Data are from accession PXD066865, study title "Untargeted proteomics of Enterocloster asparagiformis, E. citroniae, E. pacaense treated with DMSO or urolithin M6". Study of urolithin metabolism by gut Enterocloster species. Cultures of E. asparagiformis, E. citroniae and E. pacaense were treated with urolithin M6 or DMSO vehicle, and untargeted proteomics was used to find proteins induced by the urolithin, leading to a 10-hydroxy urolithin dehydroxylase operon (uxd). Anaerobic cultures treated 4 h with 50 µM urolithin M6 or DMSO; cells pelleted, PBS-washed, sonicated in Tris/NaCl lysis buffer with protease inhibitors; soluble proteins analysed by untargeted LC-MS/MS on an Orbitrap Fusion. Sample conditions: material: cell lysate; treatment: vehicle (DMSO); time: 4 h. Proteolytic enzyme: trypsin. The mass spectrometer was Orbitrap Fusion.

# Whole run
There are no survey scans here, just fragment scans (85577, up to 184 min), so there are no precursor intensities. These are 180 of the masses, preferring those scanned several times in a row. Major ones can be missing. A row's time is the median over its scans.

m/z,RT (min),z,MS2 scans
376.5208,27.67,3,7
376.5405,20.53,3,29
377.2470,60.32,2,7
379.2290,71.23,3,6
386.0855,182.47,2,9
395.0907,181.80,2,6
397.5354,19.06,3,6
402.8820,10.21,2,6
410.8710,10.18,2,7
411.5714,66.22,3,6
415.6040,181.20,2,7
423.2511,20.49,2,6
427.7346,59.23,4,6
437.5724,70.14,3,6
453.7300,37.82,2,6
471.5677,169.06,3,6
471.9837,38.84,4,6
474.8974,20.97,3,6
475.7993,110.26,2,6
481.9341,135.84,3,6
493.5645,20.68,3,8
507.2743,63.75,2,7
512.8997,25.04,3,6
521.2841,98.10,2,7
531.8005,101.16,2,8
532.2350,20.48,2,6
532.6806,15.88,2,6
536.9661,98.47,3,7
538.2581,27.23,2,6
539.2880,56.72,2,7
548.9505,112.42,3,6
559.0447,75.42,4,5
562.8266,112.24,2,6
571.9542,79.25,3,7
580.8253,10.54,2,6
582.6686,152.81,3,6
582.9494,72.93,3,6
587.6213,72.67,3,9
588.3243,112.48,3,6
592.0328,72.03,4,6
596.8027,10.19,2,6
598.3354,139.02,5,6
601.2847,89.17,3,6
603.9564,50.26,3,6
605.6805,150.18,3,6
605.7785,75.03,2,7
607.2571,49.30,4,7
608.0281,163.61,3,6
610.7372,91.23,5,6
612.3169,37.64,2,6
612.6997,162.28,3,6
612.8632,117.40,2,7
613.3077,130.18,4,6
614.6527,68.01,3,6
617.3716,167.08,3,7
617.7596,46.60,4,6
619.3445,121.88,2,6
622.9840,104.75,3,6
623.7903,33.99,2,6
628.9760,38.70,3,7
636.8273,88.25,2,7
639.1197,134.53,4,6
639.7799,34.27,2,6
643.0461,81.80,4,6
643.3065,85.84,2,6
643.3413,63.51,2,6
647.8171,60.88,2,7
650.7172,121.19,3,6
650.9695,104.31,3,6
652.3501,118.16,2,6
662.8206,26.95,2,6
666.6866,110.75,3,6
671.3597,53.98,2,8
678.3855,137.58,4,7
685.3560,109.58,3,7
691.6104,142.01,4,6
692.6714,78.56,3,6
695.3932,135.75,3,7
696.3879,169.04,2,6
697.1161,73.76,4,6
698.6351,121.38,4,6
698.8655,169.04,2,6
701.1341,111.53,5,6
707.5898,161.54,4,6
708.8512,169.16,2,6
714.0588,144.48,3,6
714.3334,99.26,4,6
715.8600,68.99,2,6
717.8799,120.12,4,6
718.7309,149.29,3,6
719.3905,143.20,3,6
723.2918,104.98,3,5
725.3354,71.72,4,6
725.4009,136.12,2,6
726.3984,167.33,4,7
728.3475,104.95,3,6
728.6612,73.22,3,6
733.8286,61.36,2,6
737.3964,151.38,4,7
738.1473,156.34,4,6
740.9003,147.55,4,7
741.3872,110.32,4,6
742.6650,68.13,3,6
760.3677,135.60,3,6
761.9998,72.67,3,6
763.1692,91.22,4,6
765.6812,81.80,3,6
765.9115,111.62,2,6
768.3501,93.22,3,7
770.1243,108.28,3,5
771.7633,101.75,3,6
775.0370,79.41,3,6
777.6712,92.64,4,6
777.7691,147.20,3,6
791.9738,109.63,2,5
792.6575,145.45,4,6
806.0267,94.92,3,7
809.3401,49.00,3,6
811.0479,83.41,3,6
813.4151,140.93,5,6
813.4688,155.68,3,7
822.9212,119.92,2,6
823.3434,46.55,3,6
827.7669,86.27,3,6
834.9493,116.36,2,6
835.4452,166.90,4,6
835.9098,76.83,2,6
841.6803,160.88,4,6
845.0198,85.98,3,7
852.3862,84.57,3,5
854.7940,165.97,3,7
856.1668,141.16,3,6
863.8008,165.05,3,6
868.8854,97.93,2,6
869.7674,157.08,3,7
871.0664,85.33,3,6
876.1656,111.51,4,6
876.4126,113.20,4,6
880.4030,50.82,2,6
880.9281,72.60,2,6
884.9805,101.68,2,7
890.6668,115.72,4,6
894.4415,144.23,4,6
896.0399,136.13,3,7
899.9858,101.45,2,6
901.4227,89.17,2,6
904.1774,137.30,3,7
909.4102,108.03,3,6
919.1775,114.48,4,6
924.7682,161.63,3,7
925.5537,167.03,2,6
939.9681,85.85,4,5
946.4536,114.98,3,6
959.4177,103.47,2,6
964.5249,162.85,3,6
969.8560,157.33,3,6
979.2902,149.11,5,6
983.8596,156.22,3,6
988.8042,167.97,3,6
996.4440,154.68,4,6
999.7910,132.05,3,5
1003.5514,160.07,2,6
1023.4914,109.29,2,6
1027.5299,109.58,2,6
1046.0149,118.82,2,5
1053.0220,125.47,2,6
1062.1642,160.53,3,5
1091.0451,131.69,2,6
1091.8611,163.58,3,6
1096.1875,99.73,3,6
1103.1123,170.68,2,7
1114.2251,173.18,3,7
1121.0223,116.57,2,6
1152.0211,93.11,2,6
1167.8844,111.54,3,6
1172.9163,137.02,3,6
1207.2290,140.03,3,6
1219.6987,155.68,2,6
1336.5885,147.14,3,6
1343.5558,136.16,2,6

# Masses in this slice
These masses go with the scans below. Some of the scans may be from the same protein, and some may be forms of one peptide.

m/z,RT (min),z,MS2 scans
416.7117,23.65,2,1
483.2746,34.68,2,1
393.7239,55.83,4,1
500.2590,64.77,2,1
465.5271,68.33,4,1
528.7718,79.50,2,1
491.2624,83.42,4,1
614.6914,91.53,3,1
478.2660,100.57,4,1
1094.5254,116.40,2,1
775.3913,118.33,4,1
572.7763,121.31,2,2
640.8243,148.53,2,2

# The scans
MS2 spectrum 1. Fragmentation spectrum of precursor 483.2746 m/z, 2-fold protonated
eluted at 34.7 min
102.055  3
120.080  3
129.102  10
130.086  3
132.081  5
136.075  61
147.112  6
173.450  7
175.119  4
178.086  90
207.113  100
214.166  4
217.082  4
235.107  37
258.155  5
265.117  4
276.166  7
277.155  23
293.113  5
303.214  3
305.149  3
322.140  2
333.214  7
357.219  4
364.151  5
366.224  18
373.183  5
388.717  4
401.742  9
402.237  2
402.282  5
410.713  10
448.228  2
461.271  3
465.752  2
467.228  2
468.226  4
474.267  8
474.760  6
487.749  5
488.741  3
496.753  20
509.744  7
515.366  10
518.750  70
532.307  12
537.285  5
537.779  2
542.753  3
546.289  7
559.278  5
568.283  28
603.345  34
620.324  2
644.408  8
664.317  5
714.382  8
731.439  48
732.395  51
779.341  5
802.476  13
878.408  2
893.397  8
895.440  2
Marked peaks:
mz,ion
147.112,y1 +K
303.214,y2 +R
402.282,y3 +V
515.366,y4 +I
644.408,y5 +E
731.439,y6 +S
366.224,y6^2
802.476,y7 +A
401.742,y7^2
235.107,b2 +YA
322.140,b3 +S
129.102,y1-H2O
130.086,y1-NH3
357.219,y6-H2O^2
207.113,a2
474.267,precursor-H2O^2
474.760,precursor-NH3^2
217.082,int. SE
102.055,imm(E)
136.075,imm(Y)
Interpretation: YASEIVRK, 0.99
Likely also present: AYEAAQSVK (2+), giving y3 333.214, b3 364.151, y4 461.271, y5 532.307, y6 603.345

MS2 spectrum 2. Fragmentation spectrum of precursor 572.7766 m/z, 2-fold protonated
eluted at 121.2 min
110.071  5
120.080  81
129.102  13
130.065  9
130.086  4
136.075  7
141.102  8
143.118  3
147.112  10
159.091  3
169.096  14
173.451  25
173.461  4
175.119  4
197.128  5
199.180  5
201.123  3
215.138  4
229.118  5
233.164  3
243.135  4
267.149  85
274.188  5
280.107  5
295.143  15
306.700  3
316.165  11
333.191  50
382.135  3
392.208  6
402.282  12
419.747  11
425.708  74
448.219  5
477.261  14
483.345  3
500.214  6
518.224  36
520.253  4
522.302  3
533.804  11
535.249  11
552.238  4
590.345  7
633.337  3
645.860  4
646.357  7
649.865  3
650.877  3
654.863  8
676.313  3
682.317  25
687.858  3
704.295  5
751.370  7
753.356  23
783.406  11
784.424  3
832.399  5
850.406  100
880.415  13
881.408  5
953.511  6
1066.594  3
Marked peaks:
mz,ion
147.112,y1 +K
333.191,y2 +W
448.219,y3 +D
535.249,y4 +S
682.317,y5 +F
753.356,y6 +A
850.406,y7 +P
425.708,y7^2
295.143,b2 +FF
129.102,y1-H2O
130.086,y1-NH3
316.165,y2-NH3
518.224,y4-NH3
832.399,y7-H2O
267.149,a2
141.102,int. PA-CO
169.096,int. PA
120.080,imm(F)
159.091,imm(W)
Interpretation: FFPAFSDWK, 0.99

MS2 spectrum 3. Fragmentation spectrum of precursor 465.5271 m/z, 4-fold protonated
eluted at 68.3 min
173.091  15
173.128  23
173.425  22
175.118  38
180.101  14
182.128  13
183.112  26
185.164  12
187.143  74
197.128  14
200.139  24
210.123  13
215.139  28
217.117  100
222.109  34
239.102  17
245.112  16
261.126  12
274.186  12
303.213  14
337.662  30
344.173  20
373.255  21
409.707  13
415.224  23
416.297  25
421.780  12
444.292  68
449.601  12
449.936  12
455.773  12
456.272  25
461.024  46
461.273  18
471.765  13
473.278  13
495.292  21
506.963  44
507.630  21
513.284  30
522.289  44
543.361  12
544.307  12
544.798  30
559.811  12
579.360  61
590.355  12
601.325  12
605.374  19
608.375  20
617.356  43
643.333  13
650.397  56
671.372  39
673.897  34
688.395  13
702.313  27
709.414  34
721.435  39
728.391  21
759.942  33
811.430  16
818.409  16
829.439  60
Marked peaks:
mz,ion
175.118,y1 +R
303.213,y2 +K
416.297,y3 +L
579.360,y4 +Y
650.397,y5 +A
721.435,y6 +A
617.356,y10^2
673.897,y11^2 +L
449.601,y11^3
709.414,y12^2 +A
473.278,y12^3
759.942,y13^2 +T
506.963,y13^3
544.798,y9-NH3^2
210.123,b2-H2O
495.292,b5-H2O
608.375,b6-H2O
200.139,a2
461.024,precursor-H2O^4
461.273,precursor-NH3^4
449.936,y11^3 isotope
Interpretation: QVITALKQQQAAYLKR, 0.99

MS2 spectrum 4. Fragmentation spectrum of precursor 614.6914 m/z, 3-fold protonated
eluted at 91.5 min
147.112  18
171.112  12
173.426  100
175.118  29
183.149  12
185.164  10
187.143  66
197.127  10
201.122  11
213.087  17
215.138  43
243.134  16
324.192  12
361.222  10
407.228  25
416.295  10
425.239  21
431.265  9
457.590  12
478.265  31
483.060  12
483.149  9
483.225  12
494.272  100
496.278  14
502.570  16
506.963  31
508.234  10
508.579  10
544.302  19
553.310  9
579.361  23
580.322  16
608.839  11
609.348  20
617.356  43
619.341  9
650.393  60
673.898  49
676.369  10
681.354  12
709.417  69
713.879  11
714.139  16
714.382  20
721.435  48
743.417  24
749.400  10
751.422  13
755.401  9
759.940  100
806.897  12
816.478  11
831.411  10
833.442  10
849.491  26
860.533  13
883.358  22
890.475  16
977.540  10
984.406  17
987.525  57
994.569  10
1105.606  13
Against scan 3, this peptide measures about 17.03 Da lighter. Recurring here: that scan's y4, y5, y6, y10^2, y11^2, y12^2, y13^2 and y13^3.
Marked peaks:
mz,ion
175.118,y1 +R
416.295,y3 +LK
579.361,y4 +Y
650.393,y5 +A
721.435,y6 +A
361.222,y6^2
849.491,y7 +Q
977.540,y8 +Q
1105.606,y9 +Q
553.310,y9^2
617.356,y10^2 +K
673.898,y11^2 +L
709.417,y12^2 +A
759.940,y13^2 +T
506.963,y13^3
816.478,y14^2 +I
324.192,b3 +[Gln->pyro-Glu]-QVI
425.239,b4 +T
496.278,b5 +A
713.879,b13^2
608.839,y10-NH3^2
751.422,y13-NH3^2
407.228,b4-H2O
478.265,b5-H2O
187.143,int. IT-CO
197.127,int. IT-H2O
215.138,int. IT
Interpretation: [Gln->pyro-Glu]-QVITALKQQQAAYLKR, 0.99

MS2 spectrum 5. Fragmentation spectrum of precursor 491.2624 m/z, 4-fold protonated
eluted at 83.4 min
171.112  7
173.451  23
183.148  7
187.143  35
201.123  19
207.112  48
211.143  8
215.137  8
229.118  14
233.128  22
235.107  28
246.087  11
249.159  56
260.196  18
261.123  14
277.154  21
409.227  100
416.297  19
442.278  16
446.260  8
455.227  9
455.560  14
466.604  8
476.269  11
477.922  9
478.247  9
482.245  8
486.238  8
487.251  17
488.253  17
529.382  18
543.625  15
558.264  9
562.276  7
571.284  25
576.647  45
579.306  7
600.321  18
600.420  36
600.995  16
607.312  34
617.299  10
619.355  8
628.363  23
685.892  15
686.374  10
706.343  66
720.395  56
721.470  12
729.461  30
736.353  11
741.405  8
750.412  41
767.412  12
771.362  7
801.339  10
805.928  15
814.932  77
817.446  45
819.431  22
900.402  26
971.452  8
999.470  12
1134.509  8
Marked peaks:
mz,ion
416.297,y3 +IRK
529.382,y4 +I
600.420,y5 +A
729.461,y6 +E
685.892,y12^2
750.412,y13^2 +E
814.932,y14^2 +E
543.625,y14^3
576.647,y15^3 +V
600.321,y16^3 +A
235.107,b2 +YA
1134.509,b10
741.405,y13-H2O^2
805.928,y14-H2O^2
207.112,a2
Interpretation: YAVEEGRAEEVEAIIRK, 0.99

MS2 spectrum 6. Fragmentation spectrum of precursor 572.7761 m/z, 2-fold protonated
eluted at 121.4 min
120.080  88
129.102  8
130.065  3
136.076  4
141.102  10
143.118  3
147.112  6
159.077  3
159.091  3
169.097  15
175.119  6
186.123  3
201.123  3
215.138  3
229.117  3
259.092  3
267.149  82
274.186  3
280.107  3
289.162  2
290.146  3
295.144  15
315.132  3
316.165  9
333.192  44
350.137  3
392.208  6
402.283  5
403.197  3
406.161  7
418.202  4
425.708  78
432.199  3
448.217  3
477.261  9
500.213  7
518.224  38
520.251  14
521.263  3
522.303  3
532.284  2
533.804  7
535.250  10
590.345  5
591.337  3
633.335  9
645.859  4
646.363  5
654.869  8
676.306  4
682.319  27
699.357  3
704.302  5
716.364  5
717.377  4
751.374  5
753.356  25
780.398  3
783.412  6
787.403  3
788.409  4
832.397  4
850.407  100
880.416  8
The same precursor as scan 2 and at about the same time. Recurring here: that scan's y1, y2, y3, y4, y5, y6, y7 and y7^2.
Marked peaks:
mz,ion
147.112,y1 +K
333.192,y2 +W
448.217,y3 +D
535.250,y4 +S
682.319,y5 +F
753.356,y6 +A
850.407,y7 +P
425.708,y7^2
295.144,b2 +FF
129.102,y1-H2O
316.165,y2-NH3
518.224,y4-NH3
832.397,y7-H2O
267.149,a2
141.102,int. PA-CO
169.097,int. PA
350.137,int. FSD
403.197,int. PAFS
704.302,int. PAFSDW
120.080,imm(F)
159.091,imm(W)
Interpretation: FFPAFSDWK, 0.99
Likely also present: DAQLVAESIAGQLENR (3+), giving y1 175.119, y2 289.162, b3 315.132, y3 418.202, y6 716.364, y7 787.403

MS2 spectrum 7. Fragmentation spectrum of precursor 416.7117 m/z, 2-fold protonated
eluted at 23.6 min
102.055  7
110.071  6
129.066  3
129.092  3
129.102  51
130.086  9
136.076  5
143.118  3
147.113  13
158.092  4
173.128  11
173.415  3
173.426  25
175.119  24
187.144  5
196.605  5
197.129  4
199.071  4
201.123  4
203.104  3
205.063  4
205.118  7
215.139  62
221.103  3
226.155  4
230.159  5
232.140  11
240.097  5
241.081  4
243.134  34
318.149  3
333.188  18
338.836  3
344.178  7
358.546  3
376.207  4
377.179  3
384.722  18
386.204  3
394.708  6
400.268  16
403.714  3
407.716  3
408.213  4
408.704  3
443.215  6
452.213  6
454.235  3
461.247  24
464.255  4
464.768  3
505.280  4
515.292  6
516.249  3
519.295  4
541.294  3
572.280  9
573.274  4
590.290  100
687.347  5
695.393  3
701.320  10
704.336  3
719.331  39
Marked peaks:
mz,ion
175.119,y1 +R
232.140,y2 +G
333.188,y3 +T
461.247,y4 +Q
590.290,y5 +E
719.331,y6 +E
243.134,b2 +LE
158.092,y1-NH3
572.280,y5-H2O
701.320,y6-H2O
215.139,a2
344.178,a3
102.055,imm(E)
Interpretation: LEEQTGR, 0.99

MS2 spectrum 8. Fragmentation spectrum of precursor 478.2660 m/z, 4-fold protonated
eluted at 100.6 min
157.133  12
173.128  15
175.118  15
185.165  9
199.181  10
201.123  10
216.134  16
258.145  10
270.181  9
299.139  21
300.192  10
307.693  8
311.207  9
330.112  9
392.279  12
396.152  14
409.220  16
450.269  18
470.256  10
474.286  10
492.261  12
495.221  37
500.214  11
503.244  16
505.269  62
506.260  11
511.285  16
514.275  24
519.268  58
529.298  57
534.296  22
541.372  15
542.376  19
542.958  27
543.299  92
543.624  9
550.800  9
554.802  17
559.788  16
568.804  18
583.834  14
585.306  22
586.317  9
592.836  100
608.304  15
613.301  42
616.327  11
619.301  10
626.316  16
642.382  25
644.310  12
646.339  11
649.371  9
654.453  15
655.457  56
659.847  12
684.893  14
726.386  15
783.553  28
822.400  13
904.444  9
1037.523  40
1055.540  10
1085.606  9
Marked peaks:
mz,ion
450.269,y7^2
1085.606,y9 +GE
543.299,y9^2
592.836,y10^2 +V
649.371,y11^2 +I
684.893,y12^2 +A
542.958,y14^3 +PC[+58.0055]
613.301,b6
726.386,b7 +I
258.145,y2-H2O
534.296,y9-H2O^2
583.834,y10-H2O^2
585.306,a6
270.181,int. IVG
330.112,int. PC[+58.0055]A
Interpretation: LGLPC[+58.0055]AIVGEIRPKEEK, 0.90

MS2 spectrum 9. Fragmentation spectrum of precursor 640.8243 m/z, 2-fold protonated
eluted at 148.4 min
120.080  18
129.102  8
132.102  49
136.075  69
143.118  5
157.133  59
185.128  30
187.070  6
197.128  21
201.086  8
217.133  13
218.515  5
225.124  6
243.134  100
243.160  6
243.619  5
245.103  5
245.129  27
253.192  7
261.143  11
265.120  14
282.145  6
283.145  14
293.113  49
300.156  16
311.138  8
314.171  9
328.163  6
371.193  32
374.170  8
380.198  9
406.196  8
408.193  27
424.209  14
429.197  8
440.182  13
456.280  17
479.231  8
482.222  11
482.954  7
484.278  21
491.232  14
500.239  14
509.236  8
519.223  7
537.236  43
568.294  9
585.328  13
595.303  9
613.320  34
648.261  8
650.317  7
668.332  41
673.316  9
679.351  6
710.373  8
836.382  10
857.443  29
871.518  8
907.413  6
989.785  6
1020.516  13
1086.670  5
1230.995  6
Marked peaks:
mz,ion
132.102,y1 +L
261.143,y2 +E
424.209,y3 +Y
668.332,y5 +PF
185.128,b2 +AI
314.171,b3 +E
371.193,b4 +G
484.278,b5 +L
613.320,b6 +E
710.373,b7 +P
857.443,b8 +F
1020.516,b9 +Y
243.134,y2-H2O
406.196,y3-H2O
650.317,y5-H2O
595.303,b6-H2O
157.133,a2
456.280,a5
585.328,a6
187.070,int. EG
217.133,int. PF-CO
245.129,int. PF
265.120,int. YE-CO
282.145,int. IEG-H2O
283.145,int. FY-CO
293.113,int. YE
300.156,int. IEG
311.138,int. FY
374.170,int. EPF
408.193,int. PFY
429.197,int. EGLE
440.182,int. FYE
537.236,int. EPFY
120.080,imm(F)
136.075,imm(Y)
Interpretation: AIEGLEPFYEL, 0.99

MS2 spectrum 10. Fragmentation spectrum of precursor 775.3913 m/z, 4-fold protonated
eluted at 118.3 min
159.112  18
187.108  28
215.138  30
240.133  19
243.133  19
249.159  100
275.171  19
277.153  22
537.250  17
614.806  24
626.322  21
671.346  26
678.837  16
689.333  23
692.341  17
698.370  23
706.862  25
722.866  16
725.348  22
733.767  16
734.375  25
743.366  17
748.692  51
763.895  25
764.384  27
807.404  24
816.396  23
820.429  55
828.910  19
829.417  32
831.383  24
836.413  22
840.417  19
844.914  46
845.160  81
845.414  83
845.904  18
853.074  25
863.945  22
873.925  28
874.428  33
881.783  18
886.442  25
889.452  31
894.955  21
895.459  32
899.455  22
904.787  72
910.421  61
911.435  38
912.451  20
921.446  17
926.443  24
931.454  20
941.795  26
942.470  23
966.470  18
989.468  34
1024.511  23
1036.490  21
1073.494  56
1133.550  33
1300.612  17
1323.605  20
Marked peaks:
mz,ion
725.348,y6
910.421,y8 +GQ
1073.494,y9 +Y
537.250,y9^2
1300.612,y11 +NL
904.787,y23^3
187.108,b2 +VS
807.404,b14^2
863.945,b15^2 +I
899.455,b16^2 +A
240.133,b3-H2O
159.112,a2
Interpretation: VSAQPVEQDGRWFLIANLYGQDDYGKK picked at isotope +1, 0.90

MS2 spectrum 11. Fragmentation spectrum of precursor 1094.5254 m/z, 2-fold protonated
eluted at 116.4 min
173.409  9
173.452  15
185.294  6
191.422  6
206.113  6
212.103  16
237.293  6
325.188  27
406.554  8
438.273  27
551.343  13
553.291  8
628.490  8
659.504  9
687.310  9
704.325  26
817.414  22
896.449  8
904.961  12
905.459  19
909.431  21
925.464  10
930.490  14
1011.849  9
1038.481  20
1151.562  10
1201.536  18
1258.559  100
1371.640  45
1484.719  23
Marked peaks:
mz,ion
909.431,y9
1038.481,y10 +E
1201.536,y11 +Y
1258.559,y12 +G
1371.640,y13 +I
1484.719,y14 +L
904.961,y17^2 +PNL
704.325,b6
817.414,b7 +L
930.490,b8 +I
896.449,y17-NH3^2
212.103,int. PN
325.188,int. PNL
438.273,int. PNLL
905.459,y17^2 isotope
Interpretation: TYDPNLLIGYEGADDAAVYK, 0.90

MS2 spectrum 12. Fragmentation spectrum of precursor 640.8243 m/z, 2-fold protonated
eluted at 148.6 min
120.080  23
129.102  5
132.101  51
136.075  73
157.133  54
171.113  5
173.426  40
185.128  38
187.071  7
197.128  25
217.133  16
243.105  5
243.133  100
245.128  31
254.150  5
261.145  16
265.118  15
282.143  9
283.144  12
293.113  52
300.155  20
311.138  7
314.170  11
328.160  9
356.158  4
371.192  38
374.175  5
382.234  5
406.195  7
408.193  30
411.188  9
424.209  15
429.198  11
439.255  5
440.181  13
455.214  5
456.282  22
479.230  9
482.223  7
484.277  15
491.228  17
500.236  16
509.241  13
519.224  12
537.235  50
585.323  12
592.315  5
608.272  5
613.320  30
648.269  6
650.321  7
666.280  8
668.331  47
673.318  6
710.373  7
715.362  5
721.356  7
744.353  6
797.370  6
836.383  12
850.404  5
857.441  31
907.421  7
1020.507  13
Same precursor as scan 9 and at about the same time. Shared peaks include that scan's b6, b7, b8, b9, y1, y2, y3 and y5.
Marked peaks:
mz,ion
132.101,y1 +L
261.145,y2 +E
424.209,y3 +Y
668.331,y5 +PF
797.370,y6 +E
185.128,b2 +AI
314.170,b3 +E
371.192,b4 +G
484.277,b5 +L
613.320,b6 +E
710.373,b7 +P
857.441,b8 +F
1020.507,b9 +Y
243.133,y2-H2O
406.195,y3-H2O
650.321,y5-H2O
157.133,a2
456.282,a5
585.323,a6
171.113,int. GL
187.071,int. EG
217.133,int. PF-CO
245.128,int. PF
265.118,int. YE-CO
282.143,int. IEG-H2O
283.144,int. FY-CO
293.113,int. YE
300.155,int. IEG
311.138,int. FY
408.193,int. PFY
429.198,int. EGLE
440.181,int. FYE
537.235,int. EPFY
120.080,imm(F)
136.075,imm(Y)
Interpretation: AIEGLEPFYEL, 0.99

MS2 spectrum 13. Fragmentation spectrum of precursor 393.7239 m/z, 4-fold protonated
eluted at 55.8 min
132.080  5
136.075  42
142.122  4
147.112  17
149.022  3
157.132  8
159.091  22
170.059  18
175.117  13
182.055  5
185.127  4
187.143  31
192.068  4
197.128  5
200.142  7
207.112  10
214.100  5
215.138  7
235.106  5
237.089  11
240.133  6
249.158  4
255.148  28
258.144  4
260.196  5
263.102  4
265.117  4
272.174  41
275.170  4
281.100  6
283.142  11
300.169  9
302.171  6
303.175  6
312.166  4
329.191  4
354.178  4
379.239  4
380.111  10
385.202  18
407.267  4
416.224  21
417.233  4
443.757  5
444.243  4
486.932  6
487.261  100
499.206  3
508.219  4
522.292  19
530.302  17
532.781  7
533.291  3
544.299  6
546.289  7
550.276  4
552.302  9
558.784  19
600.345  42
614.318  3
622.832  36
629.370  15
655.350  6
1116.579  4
Marked peaks:
mz,ion
175.117,y1 +R
303.175,y2 +Q
530.302,y4 +NI
629.370,y5 +V
379.239,y6^2 +K
443.757,y7^2 +E
558.784,y9^2 +DD
622.832,y10^2 +K
486.932,y12^3 +TI
215.138,b2 +IT
550.276,y9-NH3^2
614.318,y10-NH3^2
197.128,b2-H2O
187.143,a2
Interpretation: ITIKDDEKVNIQR, 0.99

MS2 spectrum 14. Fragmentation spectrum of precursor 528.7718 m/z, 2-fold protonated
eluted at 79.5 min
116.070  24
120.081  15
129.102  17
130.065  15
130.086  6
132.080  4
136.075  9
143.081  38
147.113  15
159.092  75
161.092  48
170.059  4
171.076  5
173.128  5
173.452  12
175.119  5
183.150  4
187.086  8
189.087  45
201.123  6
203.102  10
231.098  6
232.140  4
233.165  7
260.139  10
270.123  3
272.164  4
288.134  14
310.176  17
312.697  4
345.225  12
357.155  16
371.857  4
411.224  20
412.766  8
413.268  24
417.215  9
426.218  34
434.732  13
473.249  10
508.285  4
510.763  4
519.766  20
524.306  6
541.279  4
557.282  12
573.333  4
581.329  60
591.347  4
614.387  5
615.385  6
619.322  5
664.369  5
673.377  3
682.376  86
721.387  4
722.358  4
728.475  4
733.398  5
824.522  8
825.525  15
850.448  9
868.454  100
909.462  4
Marked peaks:
mz,ion
147.113,y1 +K
310.176,y2 +Y
411.224,y3 +T
524.306,y4 +L
581.329,y5 +G
682.376,y6 +T
868.454,y7 +W
434.732,y7^2
189.087,b2 +ST
129.102,y1-H2O
130.086,y1-NH3
664.369,y6-H2O
850.448,y7-H2O
426.218,y7-NH3^2
171.076,b2-H2O
357.155,b3-H2O
161.092,a2
519.766,precursor-H2O^2
260.139,int. TW-CO
270.123,int. TW-H2O
288.134,int. TW
136.075,imm(Y)
159.092,imm(W)
Interpretation: STWTGLTYK, 0.99

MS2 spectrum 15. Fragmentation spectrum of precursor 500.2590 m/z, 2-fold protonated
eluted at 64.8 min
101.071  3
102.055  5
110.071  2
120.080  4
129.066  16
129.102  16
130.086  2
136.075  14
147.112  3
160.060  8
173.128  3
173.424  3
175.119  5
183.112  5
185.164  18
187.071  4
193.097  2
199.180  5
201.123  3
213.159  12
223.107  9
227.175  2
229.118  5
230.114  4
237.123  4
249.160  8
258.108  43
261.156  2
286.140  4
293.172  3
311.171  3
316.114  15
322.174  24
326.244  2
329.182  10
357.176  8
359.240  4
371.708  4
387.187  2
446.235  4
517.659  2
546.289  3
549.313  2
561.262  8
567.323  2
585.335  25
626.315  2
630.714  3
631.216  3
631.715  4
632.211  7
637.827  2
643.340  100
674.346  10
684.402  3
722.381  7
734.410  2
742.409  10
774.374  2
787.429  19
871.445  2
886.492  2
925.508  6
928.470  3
Marked peaks:
mz,ion
175.119,y1 +R
546.289,y4 +EEL
643.340,y5 +P
322.174,y5^2
871.445,y7 +LD
357.176,b3 +QLD
626.315,y5-NH3
101.071,a1
329.182,a3
102.055,imm(E)
Interpretation: QLDPEELR, 0.90

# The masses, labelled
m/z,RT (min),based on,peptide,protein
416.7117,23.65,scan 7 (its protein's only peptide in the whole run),LEEQTGR,Macro domain-containing protein (C0D1M9) (rests on one peptide)
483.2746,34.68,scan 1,YASEIVRK,selD
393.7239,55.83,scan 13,ITIKDDEKVNIQR,ArsR family transcriptional regulator (A0ABV2G0G9)
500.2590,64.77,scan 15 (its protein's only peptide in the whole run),QLDPEELR,DNA 3'-5' helicase (C0CZS4) (rests on one peptide)
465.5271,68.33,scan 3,QVITALKQQQAAYLKR,SseB protein C-terminal domain-containing protein (C0CWZ5)
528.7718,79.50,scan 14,STWTGLTYK,ArsR family transcriptional regulator (A0ABV2G0G9)
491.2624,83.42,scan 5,YAVEEGRAEEVEAIIRK,ArsR family transcriptional regulator (A0ABV2G0G9)
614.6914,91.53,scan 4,[Gln->pyro-Glu]-QVITALKQQQAAYLKR,SseB protein C-terminal domain-containing protein (C0CWZ5)
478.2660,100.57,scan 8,LGLPC[+58.0055]AIVGEIRPKEEK,a variant or close relative of selD
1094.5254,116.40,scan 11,TYDPNLLIGYEGADDAAVYK,selD
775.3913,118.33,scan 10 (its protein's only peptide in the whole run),VSAQPVEQDGRWFLIANLYGQDDYGKK picked at isotope +1,Macro domain-containing protein (C0D1M9) (rests on one peptide)
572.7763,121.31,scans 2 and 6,FFPAFSDWK,SseB protein C-terminal domain-containing protein (C0CWZ5)
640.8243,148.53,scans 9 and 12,AIEGLEPFYEL,SseB protein C-terminal domain-containing protein (C0CWZ5)

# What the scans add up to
- Scans 1, 8 and 11: 3 peptides of Selenide, water dikinase (selD, A0ABV2FT24, Enterocloster citroniae) or of its close relatives.
- Scans 2, 3, 4, 6, 9 and 12: 3 peptides of SseB protein C-terminal domain-containing protein (CLOSTASPAR_01516, C0CWZ5, [Clostridium] asparagiforme). These scans cover residues 17-25, 73-88 and 191-201 of its 201 residues.
- Scans 5, 13 and 14: 3 peptides of ArsR family transcriptional regulator (ABID13_003244, A0ABV2G0G9, Enterocloster citroniae). These scans cover residues 6-18 and 25-50 of its 167 residues.
- Scans 7 and 10: 2 peptides of Macro domain-containing protein (CLOSTASPAR_03167, C0D1M9, [Clostridium] asparagiforme). These scans cover residues 68-94 and 161-167 of its 170 residues.